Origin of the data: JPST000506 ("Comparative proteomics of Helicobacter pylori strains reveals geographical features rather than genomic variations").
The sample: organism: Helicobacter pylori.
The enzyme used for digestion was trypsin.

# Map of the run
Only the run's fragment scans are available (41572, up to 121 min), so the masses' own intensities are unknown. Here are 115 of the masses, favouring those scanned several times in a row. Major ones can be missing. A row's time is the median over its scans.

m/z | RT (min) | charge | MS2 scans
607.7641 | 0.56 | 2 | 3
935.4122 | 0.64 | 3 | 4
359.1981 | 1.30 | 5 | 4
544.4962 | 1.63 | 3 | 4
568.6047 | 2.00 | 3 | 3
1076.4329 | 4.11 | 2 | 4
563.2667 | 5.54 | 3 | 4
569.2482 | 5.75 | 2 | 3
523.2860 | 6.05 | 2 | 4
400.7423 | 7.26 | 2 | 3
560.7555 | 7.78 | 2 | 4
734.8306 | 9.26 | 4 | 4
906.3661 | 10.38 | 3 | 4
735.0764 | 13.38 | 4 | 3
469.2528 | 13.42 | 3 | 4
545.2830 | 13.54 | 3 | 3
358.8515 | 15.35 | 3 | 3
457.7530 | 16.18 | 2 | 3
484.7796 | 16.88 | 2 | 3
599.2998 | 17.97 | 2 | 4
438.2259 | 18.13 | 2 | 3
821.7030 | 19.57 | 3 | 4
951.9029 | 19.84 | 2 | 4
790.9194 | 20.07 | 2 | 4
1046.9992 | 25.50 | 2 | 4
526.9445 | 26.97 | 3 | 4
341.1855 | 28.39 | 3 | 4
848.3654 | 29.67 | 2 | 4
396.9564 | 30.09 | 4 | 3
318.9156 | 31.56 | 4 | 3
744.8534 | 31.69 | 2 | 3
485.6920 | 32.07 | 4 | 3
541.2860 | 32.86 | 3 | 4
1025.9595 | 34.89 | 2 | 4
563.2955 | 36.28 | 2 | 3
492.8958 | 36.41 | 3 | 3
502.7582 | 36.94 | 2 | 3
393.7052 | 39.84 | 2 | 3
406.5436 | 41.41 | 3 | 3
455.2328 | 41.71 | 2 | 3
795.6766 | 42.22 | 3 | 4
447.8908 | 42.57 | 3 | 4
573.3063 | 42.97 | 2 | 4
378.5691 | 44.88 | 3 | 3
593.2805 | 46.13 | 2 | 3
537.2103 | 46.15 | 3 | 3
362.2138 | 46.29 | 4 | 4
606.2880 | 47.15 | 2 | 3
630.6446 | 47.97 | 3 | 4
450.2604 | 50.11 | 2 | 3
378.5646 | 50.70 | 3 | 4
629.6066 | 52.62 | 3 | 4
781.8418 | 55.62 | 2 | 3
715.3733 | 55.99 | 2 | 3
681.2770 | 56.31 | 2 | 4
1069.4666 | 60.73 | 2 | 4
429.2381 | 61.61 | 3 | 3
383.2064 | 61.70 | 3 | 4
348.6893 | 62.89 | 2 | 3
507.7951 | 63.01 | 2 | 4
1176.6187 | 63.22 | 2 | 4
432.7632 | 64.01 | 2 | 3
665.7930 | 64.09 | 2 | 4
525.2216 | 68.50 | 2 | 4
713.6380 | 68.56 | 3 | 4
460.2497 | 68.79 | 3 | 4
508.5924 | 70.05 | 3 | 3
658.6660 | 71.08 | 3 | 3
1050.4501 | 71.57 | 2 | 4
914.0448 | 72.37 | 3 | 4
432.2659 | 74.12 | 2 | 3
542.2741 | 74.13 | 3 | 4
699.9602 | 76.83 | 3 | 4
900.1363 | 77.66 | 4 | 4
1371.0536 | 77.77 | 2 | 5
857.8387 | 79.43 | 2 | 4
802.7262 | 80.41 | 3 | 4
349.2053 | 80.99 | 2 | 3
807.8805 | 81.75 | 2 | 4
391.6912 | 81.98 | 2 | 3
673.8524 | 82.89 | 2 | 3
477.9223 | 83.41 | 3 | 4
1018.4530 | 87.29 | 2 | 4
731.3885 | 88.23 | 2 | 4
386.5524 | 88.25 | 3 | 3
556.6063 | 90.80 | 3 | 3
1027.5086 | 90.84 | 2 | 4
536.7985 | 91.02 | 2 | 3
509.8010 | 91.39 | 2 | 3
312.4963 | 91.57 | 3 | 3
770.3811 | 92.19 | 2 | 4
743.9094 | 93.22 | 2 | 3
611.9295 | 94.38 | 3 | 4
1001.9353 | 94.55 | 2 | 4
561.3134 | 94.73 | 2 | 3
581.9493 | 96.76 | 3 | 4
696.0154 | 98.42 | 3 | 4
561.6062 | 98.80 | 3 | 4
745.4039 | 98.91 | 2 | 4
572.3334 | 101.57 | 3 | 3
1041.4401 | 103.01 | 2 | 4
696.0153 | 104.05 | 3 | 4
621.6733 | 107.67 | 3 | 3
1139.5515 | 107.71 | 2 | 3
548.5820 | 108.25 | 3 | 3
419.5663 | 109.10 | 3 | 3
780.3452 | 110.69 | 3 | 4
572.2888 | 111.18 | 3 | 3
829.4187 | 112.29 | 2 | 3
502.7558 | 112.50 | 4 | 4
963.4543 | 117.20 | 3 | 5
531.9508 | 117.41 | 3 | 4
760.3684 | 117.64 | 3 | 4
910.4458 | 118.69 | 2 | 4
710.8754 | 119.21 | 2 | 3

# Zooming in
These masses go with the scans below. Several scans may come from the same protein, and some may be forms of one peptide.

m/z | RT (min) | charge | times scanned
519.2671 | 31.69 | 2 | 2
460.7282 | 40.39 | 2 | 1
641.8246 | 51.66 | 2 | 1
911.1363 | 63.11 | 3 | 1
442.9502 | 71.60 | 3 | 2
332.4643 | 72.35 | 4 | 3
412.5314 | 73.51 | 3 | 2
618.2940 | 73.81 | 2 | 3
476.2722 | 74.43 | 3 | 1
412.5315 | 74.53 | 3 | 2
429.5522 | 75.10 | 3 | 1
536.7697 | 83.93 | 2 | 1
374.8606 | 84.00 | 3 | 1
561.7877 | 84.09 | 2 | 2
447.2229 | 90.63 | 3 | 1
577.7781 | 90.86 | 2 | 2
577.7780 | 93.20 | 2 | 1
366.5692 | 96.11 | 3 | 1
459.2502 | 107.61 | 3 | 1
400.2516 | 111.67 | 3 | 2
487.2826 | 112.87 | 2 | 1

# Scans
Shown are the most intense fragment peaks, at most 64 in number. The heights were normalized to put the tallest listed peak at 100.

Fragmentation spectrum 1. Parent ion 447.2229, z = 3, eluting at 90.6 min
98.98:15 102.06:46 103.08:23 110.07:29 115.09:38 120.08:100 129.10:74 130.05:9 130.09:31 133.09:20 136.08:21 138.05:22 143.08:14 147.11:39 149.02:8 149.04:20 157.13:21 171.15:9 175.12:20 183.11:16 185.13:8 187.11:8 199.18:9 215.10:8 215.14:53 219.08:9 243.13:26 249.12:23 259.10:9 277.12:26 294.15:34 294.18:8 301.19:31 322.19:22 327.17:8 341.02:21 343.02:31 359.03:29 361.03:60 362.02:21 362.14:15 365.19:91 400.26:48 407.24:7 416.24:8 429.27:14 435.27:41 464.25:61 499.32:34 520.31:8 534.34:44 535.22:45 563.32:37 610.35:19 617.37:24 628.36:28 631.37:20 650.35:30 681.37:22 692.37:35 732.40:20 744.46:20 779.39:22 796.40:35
What it could be:
1. FESNGLEVVAM[+15.9949]K | 99%
What each peak is: 147.11 is y1, 294.15 is y2, 365.19 is y3, 464.25 is y4, 563.32 is y5, 692.37 is y6, 277.12 is b2, 535.22 is b5, 129.10 is y1-H2O, 130.09 is y1-NH3, 301.19 is y3-CH4SO, 400.26 is y4-CH4SO, 499.32 is y5-CH4SO, 628.36 is y6-CH4SO, 249.12 is a2, 259.10 is int SNG, 102.06 is imm(E), 120.08 is imm(F)

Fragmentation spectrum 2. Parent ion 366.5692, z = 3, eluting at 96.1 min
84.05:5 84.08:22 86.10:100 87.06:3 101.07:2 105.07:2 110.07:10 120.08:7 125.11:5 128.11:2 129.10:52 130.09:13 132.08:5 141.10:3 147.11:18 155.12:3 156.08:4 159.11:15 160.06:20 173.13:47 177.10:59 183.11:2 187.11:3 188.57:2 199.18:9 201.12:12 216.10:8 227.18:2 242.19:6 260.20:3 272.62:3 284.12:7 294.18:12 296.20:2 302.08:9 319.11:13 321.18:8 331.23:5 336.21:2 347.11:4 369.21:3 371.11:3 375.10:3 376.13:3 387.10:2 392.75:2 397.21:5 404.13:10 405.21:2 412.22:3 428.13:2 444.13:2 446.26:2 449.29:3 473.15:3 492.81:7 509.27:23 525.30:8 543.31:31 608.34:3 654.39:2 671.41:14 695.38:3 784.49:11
What it could be:
1. LSIIKPDALK | 99%
What each peak is: 147.11 is y1, 260.20 is y2, 331.23 is y3, 446.26 is y4, 543.31 is y5, 671.41 is y6, 336.21 is y6^2, 784.49 is y7, 392.75 is y7^2, 449.29 is y8^2, 492.81 is y9^2, 201.12 is b2, 129.10 is y1-H2O, 130.09 is y1-NH3, 242.19 is y2-H2O, 525.30 is y5-H2O, 654.39 is y6-NH3, 183.11 is b2-H2O, 296.20 is b3-H2O, 173.13 is a2, 199.18 is int II-CO, 227.18 is int II, 284.12 is int PDA, 397.21 is int PDAL, 412.22 is int KPDA, 84.08 is imm(K-NH3), 86.10 is imm(L/I)

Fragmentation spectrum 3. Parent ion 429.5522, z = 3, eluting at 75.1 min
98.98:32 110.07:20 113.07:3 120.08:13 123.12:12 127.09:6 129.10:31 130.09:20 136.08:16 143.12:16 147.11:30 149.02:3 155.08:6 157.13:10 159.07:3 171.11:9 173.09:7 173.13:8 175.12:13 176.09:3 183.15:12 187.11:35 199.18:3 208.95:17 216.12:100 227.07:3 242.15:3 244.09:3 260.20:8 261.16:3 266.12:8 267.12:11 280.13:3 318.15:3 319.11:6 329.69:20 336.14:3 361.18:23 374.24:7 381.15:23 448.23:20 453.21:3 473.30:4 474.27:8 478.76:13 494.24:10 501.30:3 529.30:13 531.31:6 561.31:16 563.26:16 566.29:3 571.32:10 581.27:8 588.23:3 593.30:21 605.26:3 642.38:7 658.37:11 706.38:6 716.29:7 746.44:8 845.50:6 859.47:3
What it could be:
1. HQDLSLGM[+15.9949]LEK | 98%
What each peak is: 147.11 is y1, 593.30 is y5, 706.38 is y6, 266.12 is b2, 381.15 is b3, 494.24 is b4, 581.27 is b5, 129.10 is y1-H2O, 130.09 is y1-NH3, 529.30 is y5-CH4SO, 642.38 is y6-CH4SO, 566.29 is y10-H2O^2, 563.26 is b5-H2O, 318.15 is int LGM[+15.9949], 110.07 is imm(H)

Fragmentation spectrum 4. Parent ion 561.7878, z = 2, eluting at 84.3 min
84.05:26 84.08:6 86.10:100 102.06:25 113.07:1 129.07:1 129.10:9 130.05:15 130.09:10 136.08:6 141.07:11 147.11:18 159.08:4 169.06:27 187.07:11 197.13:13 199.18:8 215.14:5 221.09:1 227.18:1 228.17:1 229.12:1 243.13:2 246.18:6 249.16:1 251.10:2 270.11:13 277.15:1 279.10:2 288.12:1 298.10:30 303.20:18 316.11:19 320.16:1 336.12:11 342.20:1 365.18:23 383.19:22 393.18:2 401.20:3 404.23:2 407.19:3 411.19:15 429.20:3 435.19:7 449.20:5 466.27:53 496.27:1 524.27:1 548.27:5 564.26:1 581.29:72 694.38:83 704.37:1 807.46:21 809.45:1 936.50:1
What it could be:
1. EGEIIDYGVK | 99%
What each peak is: 147.11 is y1, 246.18 is y2, 303.20 is y3, 466.27 is y4, 581.29 is y5, 694.38 is y6, 807.46 is y7, 404.23 is y7^2, 936.50 is y8, 187.07 is b2, 316.11 is b3, 429.20 is b4, 129.10 is y1-H2O, 130.09 is y1-NH3, 228.17 is y2-H2O, 564.26 is y5-NH3, 169.06 is b2-H2O, 298.10 is b3-H2O, 411.19 is b4-H2O, 524.27 is b5-H2O, 102.06 is a1, 159.08 is a2, 288.12 is a3, 401.20 is a4, 199.18 is int II-CO, 215.14 is int EI-CO, 221.09 is int YG, 227.18 is int II, 229.12 is int ID, 243.13 is int EI, 251.10 is int DY-CO, 279.10 is int DY, 320.16 is int YGV, 336.12 is int DYG, 342.20 is int IID, 435.19 is int DYGV, 449.20 is int IDYG, 84.05 is imm(E-H2O), 84.08 is imm(K-NH3), 86.10 is imm(L/I), 136.08 is imm(Y)

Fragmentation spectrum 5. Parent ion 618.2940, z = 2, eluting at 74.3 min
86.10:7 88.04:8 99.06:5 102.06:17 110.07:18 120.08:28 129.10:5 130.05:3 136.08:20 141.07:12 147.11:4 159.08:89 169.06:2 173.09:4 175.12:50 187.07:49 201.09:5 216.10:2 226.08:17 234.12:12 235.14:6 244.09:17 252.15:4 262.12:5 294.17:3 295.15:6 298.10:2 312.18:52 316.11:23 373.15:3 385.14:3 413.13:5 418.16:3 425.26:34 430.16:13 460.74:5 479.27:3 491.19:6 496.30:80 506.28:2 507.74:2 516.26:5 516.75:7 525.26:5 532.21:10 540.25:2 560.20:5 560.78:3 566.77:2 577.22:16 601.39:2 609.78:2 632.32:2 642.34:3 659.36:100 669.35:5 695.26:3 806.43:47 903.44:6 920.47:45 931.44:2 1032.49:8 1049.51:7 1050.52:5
What it could be:
1. DAENFYAIHR | 99%
What each peak is: 175.12 is y1, 312.18 is y2, 425.26 is y3, 496.30 is y4, 659.36 is y5, 806.43 is y6, 920.47 is y7, 460.74 is y7^2, 525.26 is y8^2, 560.78 is y9^2, 187.07 is b2, 316.11 is b3, 430.16 is b4, 577.22 is b5, 294.17 is y2-H2O, 295.15 is y2-NH3, 479.27 is y4-NH3, 642.34 is y5-NH3, 903.44 is y7-NH3, 1032.49 is y8-NH3, 516.26 is y8-H2O^2, 169.06 is b2-H2O, 298.10 is b3-H2O, 413.13 is b4-NH3, 560.20 is b5-NH3, 88.04 is a1, 159.08 is a2, 609.78 is precursor-NH3^2, 173.09 is int AE-CO, 201.09 is int AE, 216.10 is int EN-CO, 226.08 is int EN-H2O, 234.12 is int NF-CO, 244.09 is int EN, 262.12 is int NF, 86.10 is imm(L/I), 102.06 is imm(E), 110.07 is imm(H), 120.08 is imm(F), 136.08 is imm(Y)

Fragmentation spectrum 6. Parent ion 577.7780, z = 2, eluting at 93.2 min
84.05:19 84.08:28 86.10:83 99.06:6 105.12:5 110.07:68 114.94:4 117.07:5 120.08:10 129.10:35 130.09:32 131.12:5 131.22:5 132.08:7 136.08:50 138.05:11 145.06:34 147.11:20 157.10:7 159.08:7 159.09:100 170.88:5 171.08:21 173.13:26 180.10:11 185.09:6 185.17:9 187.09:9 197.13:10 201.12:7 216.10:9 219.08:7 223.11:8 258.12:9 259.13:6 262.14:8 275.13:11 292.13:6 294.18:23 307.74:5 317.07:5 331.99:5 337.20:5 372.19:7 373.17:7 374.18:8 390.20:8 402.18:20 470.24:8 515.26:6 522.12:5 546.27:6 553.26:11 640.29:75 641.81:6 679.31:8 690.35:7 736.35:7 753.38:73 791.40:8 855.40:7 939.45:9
What it could be:
1. SGAWLSYQDK | 99%
What each peak is: 147.11 is y1, 262.14 is y2, 390.20 is y3, 553.26 is y4, 640.29 is y5, 753.38 is y6, 939.45 is y7, 470.24 is y7^2, 145.06 is b2, 216.10 is b3, 402.18 is b4, 515.26 is b5, 129.10 is y1-H2O, 130.09 is y1-NH3, 372.19 is y3-H2O, 373.17 is y3-NH3, 736.35 is y6-NH3, 117.07 is a2, 374.18 is a4, 173.13 is int LS-CO, 201.12 is int LS, 258.12 is int AW, 292.13 is int YQ, 84.05 is imm(Q-NH3), 84.08 is imm(K-NH3), 86.10 is imm(L/I), 136.08 is imm(Y), 159.09 is imm(W)

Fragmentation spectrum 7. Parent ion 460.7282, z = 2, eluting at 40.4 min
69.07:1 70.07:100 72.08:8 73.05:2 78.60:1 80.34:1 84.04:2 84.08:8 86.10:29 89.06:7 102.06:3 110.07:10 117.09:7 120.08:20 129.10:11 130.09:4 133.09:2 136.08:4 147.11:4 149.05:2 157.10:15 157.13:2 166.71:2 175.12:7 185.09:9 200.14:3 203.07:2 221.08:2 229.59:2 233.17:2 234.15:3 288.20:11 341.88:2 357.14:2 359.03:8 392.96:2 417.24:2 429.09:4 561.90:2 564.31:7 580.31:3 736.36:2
What it could be:
1. PSGDFEIR | 98%
What each peak is: 175.12 is y1, 288.20 is y2, 417.24 is y3, 564.31 is y4, 736.36 is y6, 185.09 is b2, 357.14 is b4, 157.10 is a2, 70.07 is imm(P), 84.04 is imm(E-H2O), 86.10 is imm(L/I), 102.06 is imm(E), 120.08 is imm(F)

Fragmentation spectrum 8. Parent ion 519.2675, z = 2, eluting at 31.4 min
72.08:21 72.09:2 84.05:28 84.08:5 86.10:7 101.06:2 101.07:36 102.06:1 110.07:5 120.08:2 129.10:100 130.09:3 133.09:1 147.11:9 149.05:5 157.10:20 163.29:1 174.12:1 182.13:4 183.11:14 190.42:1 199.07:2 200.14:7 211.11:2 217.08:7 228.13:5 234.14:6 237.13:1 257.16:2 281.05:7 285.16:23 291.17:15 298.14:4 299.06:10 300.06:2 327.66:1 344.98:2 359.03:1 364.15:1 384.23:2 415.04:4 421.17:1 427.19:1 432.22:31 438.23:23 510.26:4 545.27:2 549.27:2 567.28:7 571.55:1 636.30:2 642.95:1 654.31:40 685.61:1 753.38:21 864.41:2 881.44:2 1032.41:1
What it could be:
1. GVQVSEFGSK | 99%
What each peak is: 147.11 is y1, 234.14 is y2, 291.17 is y3, 438.23 is y4, 567.28 is y5, 654.31 is y6, 327.66 is y6^2, 753.38 is y7, 881.44 is y8, 157.10 is b2, 285.16 is b3, 384.23 is b4, 130.09 is y1-NH3, 549.27 is y5-H2O, 636.30 is y6-H2O, 864.41 is y8-NH3, 432.22 is y8-H2O^2, 129.10 is a2, 257.16 is a3, 510.26 is precursor-H2O^2, 199.07 is int SE-H2O, 200.14 is int VQ-CO, 217.08 is int SE, 228.13 is int VQ, 364.15 is int SEF, 421.17 is int SEFG, 72.08 is imm(V), 84.05 is imm(E-H2O), 84.08 is imm(K-NH3), 101.07 is imm(Q), 102.06 is imm(E), 120.08 is imm(F)

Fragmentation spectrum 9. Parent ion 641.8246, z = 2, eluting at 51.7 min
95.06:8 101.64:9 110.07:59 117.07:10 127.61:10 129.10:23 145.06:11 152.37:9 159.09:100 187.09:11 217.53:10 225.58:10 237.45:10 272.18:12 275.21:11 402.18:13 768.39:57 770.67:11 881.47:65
Against scan 6, this peptide measures about 128.09 Da heavier. The peaks in common include scan 6's b2 and b4. Shifted by that mass: scan 6's y1 to 275.21 (y2 here), y5 to 768.39 (y6 here), y6 to 881.47 (y7 here).
What it could be:
1. SGAWLSYQDKK | 90%
What each peak is: 275.21 is y2, 768.39 is y6, 881.47 is y7, 145.06 is b2, 402.18 is b4, 129.10 is y1-H2O, 117.07 is a2, 159.09 is imm(W)

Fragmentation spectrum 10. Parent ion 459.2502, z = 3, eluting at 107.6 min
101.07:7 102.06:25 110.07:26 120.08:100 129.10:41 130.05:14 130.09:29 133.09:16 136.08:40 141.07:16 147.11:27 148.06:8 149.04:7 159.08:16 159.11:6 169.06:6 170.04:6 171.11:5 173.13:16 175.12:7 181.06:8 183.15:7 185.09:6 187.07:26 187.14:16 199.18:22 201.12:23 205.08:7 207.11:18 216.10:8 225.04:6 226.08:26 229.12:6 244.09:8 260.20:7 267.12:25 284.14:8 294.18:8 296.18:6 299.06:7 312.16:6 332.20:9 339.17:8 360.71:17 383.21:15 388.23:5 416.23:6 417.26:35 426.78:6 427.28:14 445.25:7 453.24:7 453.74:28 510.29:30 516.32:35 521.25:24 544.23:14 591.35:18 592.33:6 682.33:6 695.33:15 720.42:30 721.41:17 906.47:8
What it could be:
1. QDILGEGFVNRK | 99%
What each peak is: 147.11 is y1, 417.26 is y3, 516.32 is y4, 332.20 is y5^2, 720.42 is y6, 360.71 is y6^2, 906.47 is y8, 453.74 is y8^2, 510.29 is y9^2, 244.09 is b2, 129.10 is y1-H2O, 130.09 is y1-NH3, 416.23 is y7-H2O^2, 226.08 is b2-H2O, 339.17 is b3-H2O, 695.33 is b7-H2O, 101.07 is a1, 216.10 is a2, 453.24 is precursor-H2O^3, 159.08 is int GE-CO, 169.06 is int GE-H2O, 171.11 is int LG, 187.07 is int GE, 201.12 is int DI-CO, 229.12 is int DI, 102.06 is imm(E), 120.08 is imm(F)

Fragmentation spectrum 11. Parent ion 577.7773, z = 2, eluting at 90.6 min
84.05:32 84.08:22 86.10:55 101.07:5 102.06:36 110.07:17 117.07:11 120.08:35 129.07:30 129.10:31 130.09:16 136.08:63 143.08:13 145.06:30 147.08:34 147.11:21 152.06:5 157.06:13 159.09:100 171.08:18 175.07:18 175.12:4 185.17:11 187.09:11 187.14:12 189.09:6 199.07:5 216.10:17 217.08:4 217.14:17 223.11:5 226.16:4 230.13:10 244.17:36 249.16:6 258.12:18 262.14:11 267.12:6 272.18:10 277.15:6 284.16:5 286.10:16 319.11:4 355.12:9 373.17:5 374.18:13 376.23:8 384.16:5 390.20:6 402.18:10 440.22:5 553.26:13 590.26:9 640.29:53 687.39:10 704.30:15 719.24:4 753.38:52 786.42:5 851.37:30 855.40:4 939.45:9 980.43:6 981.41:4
Same precursor as scan 6, but 3 min earlier. The peaks in common include scan 6's b4, y1, y2, y3, y4, y5, y6 and y7.
What it could be:
1. SGAWLSYQDK | 99%
What each peak is: 147.11 is y1, 262.14 is y2, 390.20 is y3, 553.26 is y4, 640.29 is y5, 753.38 is y6, 939.45 is y7, 145.06 is b2, 216.10 is b3, 402.18 is b4, 129.10 is y1-H2O, 130.09 is y1-NH3, 373.17 is y3-NH3, 384.16 is b4-H2O, 117.07 is a2, 374.18 is a4, 129.07 is int GA, 230.13 is int AW-CO, 258.12 is int AW, 84.05 is imm(Q-NH3), 84.08 is imm(K-NH3), 86.10 is imm(L/I), 101.07 is imm(Q), 136.08 is imm(Y), 159.09 is imm(W)

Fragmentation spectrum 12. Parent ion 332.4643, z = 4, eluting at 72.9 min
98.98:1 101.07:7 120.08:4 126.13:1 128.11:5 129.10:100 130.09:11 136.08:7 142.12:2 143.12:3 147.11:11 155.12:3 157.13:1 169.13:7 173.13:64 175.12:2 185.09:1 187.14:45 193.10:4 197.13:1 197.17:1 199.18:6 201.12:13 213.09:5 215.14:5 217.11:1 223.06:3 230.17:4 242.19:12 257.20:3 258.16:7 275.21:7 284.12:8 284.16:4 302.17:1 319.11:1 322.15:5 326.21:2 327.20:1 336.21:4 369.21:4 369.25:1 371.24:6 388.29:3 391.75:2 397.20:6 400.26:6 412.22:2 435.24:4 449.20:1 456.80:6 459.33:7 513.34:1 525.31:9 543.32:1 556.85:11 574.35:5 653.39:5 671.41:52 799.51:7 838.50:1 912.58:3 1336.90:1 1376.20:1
What it could be:
1. TLSIIKPDALKK | 99%
What each peak is: 147.11 is y1, 275.21 is y2, 388.29 is y3, 459.33 is y4, 230.17 is y4^2, 574.35 is y5, 671.41 is y6, 336.21 is y6^2, 799.51 is y7, 400.26 is y7^2, 912.58 is y8, 456.80 is y8^2, 513.34 is y9^2, 556.85 is y10^2, 215.14 is b2, 302.17 is b3, 129.10 is y1-H2O, 130.09 is y1-NH3, 257.20 is y2-H2O, 653.39 is y6-H2O, 327.20 is y6-H2O^2, 197.13 is b2-H2O, 284.16 is b3-H2O, 187.14 is a2, 284.12 is int PDA, 412.22 is int KPDA, 525.31 is int PDALK

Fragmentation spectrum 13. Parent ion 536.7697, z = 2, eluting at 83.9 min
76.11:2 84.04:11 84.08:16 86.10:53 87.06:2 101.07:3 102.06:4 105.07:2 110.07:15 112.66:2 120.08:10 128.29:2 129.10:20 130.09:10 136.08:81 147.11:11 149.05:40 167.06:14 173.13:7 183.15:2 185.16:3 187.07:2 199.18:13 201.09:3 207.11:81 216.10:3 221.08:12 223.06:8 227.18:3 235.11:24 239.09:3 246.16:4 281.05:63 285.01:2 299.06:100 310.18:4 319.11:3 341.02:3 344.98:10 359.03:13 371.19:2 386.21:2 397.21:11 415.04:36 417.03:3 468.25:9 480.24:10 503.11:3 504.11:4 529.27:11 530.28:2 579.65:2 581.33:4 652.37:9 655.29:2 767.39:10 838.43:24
What it could be:
1. AYADALASYK | 99%
What each peak is: 147.11 is y1, 310.18 is y2, 397.21 is y3, 468.25 is y4, 581.33 is y5, 652.37 is y6, 767.39 is y7, 838.43 is y8, 235.11 is b2, 129.10 is y1-H2O, 130.09 is y1-NH3, 207.11 is a2, 187.07 is int AD, 371.19 is int ADAL, 84.08 is imm(K-NH3), 86.10 is imm(L/I), 136.08 is imm(Y)

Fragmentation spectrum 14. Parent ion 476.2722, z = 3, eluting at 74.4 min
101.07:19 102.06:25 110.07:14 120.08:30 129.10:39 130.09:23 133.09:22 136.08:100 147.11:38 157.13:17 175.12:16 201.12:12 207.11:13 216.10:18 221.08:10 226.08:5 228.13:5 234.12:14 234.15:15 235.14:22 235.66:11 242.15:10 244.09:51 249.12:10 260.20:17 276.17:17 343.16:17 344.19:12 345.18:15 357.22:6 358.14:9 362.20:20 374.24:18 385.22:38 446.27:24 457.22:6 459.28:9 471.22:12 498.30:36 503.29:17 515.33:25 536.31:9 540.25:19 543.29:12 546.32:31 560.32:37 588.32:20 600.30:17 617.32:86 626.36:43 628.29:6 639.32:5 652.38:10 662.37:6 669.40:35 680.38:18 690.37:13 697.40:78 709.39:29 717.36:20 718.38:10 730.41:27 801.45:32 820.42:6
What it could be:
1. IRDIQALNENLK | 99%
What each peak is: 147.11 is y1, 260.20 is y2, 374.24 is y3, 503.29 is y4, 617.32 is y5, 730.41 is y6, 801.45 is y7, 385.22 is b3, 498.30 is b4, 626.36 is b5, 697.40 is b6, 129.10 is y1-H2O, 130.09 is y1-NH3, 357.22 is y3-NH3, 600.30 is y5-NH3, 680.38 is b6-NH3, 669.40 is a6, 358.14 is int NEN, 471.22 is int LNEN, 101.07 is imm(Q), 102.06 is imm(E)

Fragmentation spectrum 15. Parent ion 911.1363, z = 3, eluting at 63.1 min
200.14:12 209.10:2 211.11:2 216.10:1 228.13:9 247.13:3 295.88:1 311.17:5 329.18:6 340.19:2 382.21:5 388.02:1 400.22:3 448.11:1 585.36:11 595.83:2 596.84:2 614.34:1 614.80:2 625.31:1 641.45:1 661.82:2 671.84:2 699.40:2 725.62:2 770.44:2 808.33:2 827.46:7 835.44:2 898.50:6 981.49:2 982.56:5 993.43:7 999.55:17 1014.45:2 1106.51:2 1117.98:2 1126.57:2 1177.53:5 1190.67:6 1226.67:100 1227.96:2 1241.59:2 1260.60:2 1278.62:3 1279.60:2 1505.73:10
What it could be: no confident match

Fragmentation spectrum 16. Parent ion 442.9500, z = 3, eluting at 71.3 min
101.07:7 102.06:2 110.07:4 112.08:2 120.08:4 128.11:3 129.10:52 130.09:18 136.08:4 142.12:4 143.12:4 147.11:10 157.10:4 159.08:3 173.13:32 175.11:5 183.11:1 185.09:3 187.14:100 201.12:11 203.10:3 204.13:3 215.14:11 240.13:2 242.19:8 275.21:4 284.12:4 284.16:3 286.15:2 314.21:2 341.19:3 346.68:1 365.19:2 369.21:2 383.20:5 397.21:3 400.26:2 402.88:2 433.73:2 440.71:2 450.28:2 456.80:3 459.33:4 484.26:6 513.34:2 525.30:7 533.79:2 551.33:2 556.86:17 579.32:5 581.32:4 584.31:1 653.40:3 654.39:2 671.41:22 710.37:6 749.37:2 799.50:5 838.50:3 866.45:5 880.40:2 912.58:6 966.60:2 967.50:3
Same neutral mass as scan 12, at another charge, but 2 min earlier. Recurring here: that scan's y4, y6, y7, y7^2, y8, y8^2, y9^2 and y10^2.
What it could be:
1. TLSIIKPDALKK | 99%
What each peak is: 147.11 is y1, 275.21 is y2, 459.33 is y4, 671.41 is y6, 799.50 is y7, 400.26 is y7^2, 912.58 is y8, 456.80 is y8^2, 513.34 is y9^2, 556.86 is y10^2, 215.14 is b2, 129.10 is y1-H2O, 130.09 is y1-NH3, 653.40 is y6-H2O, 654.39 is y6-NH3, 284.16 is b3-H2O, 187.14 is a2, 173.13 is int LS-CO, 183.11 is int LS-H2O, 201.12 is int LS, 242.19 is int IK, 284.12 is int PDA, 314.21 is int LSI, 397.21 is int PDAL, 525.30 is int PDALK

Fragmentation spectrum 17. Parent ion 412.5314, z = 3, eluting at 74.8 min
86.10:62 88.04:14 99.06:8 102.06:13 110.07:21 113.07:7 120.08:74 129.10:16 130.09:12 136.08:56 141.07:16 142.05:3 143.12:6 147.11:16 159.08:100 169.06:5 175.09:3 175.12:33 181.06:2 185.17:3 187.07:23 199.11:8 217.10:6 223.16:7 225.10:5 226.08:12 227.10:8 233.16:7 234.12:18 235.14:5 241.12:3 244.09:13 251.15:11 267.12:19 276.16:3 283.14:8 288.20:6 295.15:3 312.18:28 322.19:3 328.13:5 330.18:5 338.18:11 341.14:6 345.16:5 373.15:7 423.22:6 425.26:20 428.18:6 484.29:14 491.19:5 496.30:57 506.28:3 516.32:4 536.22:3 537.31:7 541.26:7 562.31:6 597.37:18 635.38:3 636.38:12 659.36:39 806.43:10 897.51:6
Same neutral mass as scan 5, in a different charge state and at about the same time. Shared peaks include scan 5's b2, y1, y2, y3, y4, y5 and y6.
What it could be:
1. DAENFYAIHR | 99%
What each peak is: 175.12 is y1, 312.18 is y2, 425.26 is y3, 496.30 is y4, 659.36 is y5, 330.18 is y5^2, 806.43 is y6, 187.07 is b2, 295.15 is y2-NH3, 169.06 is b2-H2O, 88.04 is a1, 159.08 is a2, 223.16 is int IH-CO, 226.08 is int EN-H2O, 244.09 is int EN, 251.15 is int IH, 322.19 is int AIH, 86.10 is imm(L/I), 102.06 is imm(E), 110.07 is imm(H), 120.08 is imm(F), 136.08 is imm(Y)

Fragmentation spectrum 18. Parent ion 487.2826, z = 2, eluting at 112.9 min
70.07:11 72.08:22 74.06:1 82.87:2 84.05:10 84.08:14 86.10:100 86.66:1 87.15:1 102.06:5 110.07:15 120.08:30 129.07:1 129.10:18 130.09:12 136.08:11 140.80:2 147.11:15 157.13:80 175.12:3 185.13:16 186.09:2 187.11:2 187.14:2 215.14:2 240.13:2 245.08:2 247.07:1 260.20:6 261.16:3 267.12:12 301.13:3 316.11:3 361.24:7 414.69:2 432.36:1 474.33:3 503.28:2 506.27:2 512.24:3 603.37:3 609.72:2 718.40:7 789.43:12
What it could be:
1. ALADEITLK | 99%
What each peak is: 147.11 is y1, 260.20 is y2, 361.24 is y3, 474.33 is y4, 603.37 is y5, 718.40 is y6, 789.43 is y7, 185.13 is b2, 129.10 is y1-H2O, 130.09 is y1-NH3, 157.13 is a2, 187.14 is int IT-CO, 215.14 is int IT, 245.08 is int DE, 316.11 is int ADE, 74.06 is imm(T), 84.05 is imm(E-H2O), 84.08 is imm(K-NH3), 86.10 is imm(L/I), 102.06 is imm(E)

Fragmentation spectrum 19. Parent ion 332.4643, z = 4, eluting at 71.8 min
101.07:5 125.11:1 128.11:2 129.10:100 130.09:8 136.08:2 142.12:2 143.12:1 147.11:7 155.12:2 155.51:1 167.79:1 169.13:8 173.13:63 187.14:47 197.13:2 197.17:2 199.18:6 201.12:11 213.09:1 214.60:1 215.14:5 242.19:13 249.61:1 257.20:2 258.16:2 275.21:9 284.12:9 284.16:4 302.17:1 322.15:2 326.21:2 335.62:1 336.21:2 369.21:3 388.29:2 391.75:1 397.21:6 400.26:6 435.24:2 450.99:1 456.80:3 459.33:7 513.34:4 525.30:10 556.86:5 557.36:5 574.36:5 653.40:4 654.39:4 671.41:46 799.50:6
Same precursor as scan 12. Recurring here: that scan's y5, y6, y6^2, y7, y7^2, y8^2, y9^2 and y10^2.
What it could be:
1. TLSIIKPDALKK | 99%
What each peak is: 147.11 is y1, 275.21 is y2, 388.29 is y3, 459.33 is y4, 574.36 is y5, 671.41 is y6, 336.21 is y6^2, 799.50 is y7, 400.26 is y7^2, 456.80 is y8^2, 513.34 is y9^2, 556.86 is y10^2, 215.14 is b2, 302.17 is b3, 129.10 is y1-H2O, 130.09 is y1-NH3, 257.20 is y2-H2O, 653.40 is y6-H2O, 654.39 is y6-NH3, 197.13 is b2-H2O, 284.16 is b3-H2O, 187.14 is a2, 284.12 is int PDA, 397.21 is int PDAL, 525.30 is int PDALK, 557.36 is y10^2 isotope

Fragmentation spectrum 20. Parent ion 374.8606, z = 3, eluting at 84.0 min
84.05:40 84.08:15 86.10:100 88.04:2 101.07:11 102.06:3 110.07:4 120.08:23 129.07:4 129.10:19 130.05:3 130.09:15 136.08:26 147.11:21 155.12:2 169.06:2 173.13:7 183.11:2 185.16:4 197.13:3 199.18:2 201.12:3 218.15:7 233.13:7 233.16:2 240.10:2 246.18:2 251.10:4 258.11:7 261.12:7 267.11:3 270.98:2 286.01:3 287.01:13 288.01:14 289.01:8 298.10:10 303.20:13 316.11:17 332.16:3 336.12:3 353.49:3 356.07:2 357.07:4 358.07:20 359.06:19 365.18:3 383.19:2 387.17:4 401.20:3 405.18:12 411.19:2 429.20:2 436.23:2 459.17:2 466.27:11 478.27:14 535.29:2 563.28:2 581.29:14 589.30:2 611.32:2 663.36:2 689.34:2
Same neutral mass as scan 4, in a different charge state and at about the same time. Shared peaks include that scan's b3, b4, y1, y2, y3, y4 and y5.
What it could be:
1. EGEIIDYGVK | 99%
What each peak is: 147.11 is y1, 246.18 is y2, 303.20 is y3, 466.27 is y4, 581.29 is y5, 316.11 is b3, 429.20 is b4, 129.10 is y1-H2O, 130.09 is y1-NH3, 563.28 is y5-H2O, 169.06 is b2-H2O, 298.10 is b3-H2O, 411.19 is b4-H2O, 102.06 is a1, 401.20 is a4, 336.12 is int DYG, 84.05 is imm(E-H2O), 84.08 is imm(K-NH3), 86.10 is imm(L/I), 88.04 is imm(D), 136.08 is imm(Y)

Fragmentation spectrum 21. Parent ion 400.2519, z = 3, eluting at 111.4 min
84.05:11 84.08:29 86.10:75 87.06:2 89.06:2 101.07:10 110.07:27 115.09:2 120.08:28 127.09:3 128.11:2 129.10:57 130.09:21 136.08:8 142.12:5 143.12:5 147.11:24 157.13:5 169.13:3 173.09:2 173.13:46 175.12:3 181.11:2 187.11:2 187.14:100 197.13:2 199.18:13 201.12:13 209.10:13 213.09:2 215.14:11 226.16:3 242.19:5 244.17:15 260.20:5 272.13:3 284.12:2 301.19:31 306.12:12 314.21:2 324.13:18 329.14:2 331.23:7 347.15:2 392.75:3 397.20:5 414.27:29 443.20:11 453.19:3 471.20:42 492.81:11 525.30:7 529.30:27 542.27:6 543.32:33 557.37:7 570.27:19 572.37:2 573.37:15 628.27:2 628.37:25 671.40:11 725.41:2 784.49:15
Against scan 2, the neutral mass is about 101.05 Da heavier. Shared peaks include scan 2's y1, y2, y3, y5, y6, y7, y7^2 and y9^2.
What it could be:
1. TLSIIKPDALK | 99%
What each peak is: 147.11 is y1, 260.20 is y2, 331.23 is y3, 543.32 is y5, 671.40 is y6, 784.49 is y7, 392.75 is y7^2, 492.81 is y9^2, 215.14 is b2, 129.10 is y1-H2O, 130.09 is y1-NH3, 242.19 is y2-H2O, 314.21 is y3-NH3, 525.30 is y5-H2O, 197.13 is b2-H2O, 187.14 is a2, 284.12 is int PDA, 397.20 is int PDAL, 84.08 is imm(K-NH3), 86.10 is imm(L/I)
Likely co-fragmented peptide: HADFVVDIGPK (3+, m/z 399.88): 209.10 is b2, 244.17 is y2, 301.19 is y3, 324.13 is b3, 414.27 is y4, 471.20 is b4, 529.30 is y5, 570.27 is b5, 628.37 is y6

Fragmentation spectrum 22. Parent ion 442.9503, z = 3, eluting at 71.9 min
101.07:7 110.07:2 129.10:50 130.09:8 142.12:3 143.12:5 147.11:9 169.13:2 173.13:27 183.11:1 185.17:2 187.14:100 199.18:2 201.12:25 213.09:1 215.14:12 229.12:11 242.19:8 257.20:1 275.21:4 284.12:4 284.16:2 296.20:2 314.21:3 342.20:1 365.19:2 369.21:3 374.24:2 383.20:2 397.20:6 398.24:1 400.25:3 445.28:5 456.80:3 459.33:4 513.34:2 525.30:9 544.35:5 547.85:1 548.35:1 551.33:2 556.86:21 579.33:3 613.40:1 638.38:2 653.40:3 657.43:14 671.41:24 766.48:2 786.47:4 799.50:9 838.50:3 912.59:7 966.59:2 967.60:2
The same precursor as scan 16. Shared peaks include scan 16's y4, y6, y7, y7^2, y8, y8^2, y9^2 and y10^2.
What it could be:
1. TLSIIKPDALKK | 99%
What each peak is: 147.11 is y1, 275.21 is y2, 459.33 is y4, 671.41 is y6, 799.50 is y7, 400.25 is y7^2, 912.59 is y8, 456.80 is y8^2, 513.34 is y9^2, 556.86 is y10^2, 613.40 is y11^2, 215.14 is b2, 129.10 is y1-H2O, 130.09 is y1-NH3, 257.20 is y2-H2O, 653.40 is y6-H2O, 547.85 is y10-H2O^2, 284.16 is b3-H2O, 187.14 is a2, 173.13 is int LS-CO, 183.11 is int LS-H2O, 201.12 is int LS, 213.09 is int PD, 242.19 is int IK, 284.12 is int PDA, 296.20 is int LSI-H2O, 314.21 is int LSI, 525.30 is int PDALK, 548.35 is y10-H2O^2 isotope
Likely co-fragmented peptide: VELVANLK (2+, m/z 443.27): 229.12 is b2, 342.20 is b3, 374.24 is y3, 445.28 is y4, 544.35 is y5, 657.43 is y6, 786.47 is y7

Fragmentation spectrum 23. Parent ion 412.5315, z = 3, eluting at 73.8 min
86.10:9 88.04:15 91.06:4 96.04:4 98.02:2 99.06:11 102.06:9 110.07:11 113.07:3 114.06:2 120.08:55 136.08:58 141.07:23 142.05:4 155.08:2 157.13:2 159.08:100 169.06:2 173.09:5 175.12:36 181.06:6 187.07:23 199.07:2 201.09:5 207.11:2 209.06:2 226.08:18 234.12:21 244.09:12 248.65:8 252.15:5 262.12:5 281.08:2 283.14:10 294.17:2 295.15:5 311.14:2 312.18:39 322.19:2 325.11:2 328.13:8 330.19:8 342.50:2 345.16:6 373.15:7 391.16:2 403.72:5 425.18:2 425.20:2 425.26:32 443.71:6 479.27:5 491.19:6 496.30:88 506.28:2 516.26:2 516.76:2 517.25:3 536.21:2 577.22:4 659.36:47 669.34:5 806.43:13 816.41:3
The same precursor as scan 17. The peaks in common include scan 17's b2, y1, y2, y3, y4, y5, y5^2 and y6.
What it could be:
1. DAENFYAIHR | 99%
What each peak is: 175.12 is y1, 312.18 is y2, 425.26 is y3, 496.30 is y4, 248.65 is y4^2, 659.36 is y5, 330.19 is y5^2, 806.43 is y6, 403.72 is y6^2, 187.07 is b2, 577.22 is b5, 294.17 is y2-H2O, 295.15 is y2-NH3, 479.27 is y4-NH3, 516.26 is y8-H2O^2, 169.06 is b2-H2O, 88.04 is a1, 159.08 is a2, 173.09 is int AE-CO, 201.09 is int AE, 226.08 is int EN-H2O, 234.12 is int NF-CO, 244.09 is int EN, 262.12 is int NF, 283.14 is int FY-CO, 311.14 is int FY, 322.19 is int AIH, 373.15 is int ENF-H2O, 391.16 is int ENF, 425.18 is int NFY, 86.10 is imm(L/I), 102.06 is imm(E), 110.07 is imm(H), 120.08 is imm(F), 136.08 is imm(Y), 516.76 is y8-H2O^2 isotope, 517.25 is y8-H2O^2 2nd isotope

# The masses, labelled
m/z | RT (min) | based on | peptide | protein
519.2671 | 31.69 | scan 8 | GVQVSEFGSK | secF
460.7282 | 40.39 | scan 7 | PSGDFEIR | secF
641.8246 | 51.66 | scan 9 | SGAWLSYQDKK | recA
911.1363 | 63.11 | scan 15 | not assigned | -
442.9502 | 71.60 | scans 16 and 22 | TLSIIKPDALKK | ndk
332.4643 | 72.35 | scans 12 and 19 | TLSIIKPDALKK | ndk
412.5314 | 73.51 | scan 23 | DAENFYAIHR | ndk
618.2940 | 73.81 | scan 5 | DAENFYAIHR | ndk
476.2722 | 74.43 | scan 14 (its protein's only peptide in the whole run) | IRDIQALNENLK | Chromosome partitioning protein ParA (A0A3G1LY52) (rests on one peptide)
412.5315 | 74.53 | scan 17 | DAENFYAIHR | ndk
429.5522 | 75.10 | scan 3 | HQDLSLGM[+15.9949]LEK | DNA polymerase III subunit epsilon (A0AAE5P2K8)
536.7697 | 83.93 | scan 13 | AYADALASYK | DNA polymerase III subunit epsilon (A0AAE5P2K8)
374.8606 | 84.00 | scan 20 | EGEIIDYGVK | recA
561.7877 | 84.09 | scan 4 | EGEIIDYGVK | recA
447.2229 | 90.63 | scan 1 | FESNGLEVVAM[+15.9949]K | ndk
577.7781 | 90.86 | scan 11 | SGAWLSYQDK | recA
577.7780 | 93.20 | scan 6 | SGAWLSYQDK | recA
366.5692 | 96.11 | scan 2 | LSIIKPDALK | ndk
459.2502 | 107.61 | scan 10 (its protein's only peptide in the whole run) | QDILGEGFVNRK | McrBC restriction endonuclease system McrB subunit (A0A3N5CII5) (rests on one peptide)
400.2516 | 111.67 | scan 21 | TLSIIKPDALK | ndk
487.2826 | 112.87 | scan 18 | ALADEITLK | recA

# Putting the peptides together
- Scans 1, 2, 5, 12, 16, 17, 19, 21, 22 and 23: 5 peptides of Nucleoside diphosphate kinase (ndk, P56075). These scans cover residues 5-16, 26-37 and 45-54 of its 137 residues.
- Scans 3 and 13: 2 peptides of DNA polymerase III subunit epsilon (BB406_00550, A0AAE5P2K8). These scans cover residues 19-29 and 216-225 of its 287 residues.
- Scans 4, 6, 9, 11, 18 and 20: 4 peptides of Protein RecA (recA, P42445). These scans cover residues 273-282, 289-299 and 316-324 of its 347 residues.
- Scans 7 and 8: 2 peptides of Protein translocase subunit SecF (secF, O26073). These scans cover residues 76-85 and 113-120 of its 323 residues.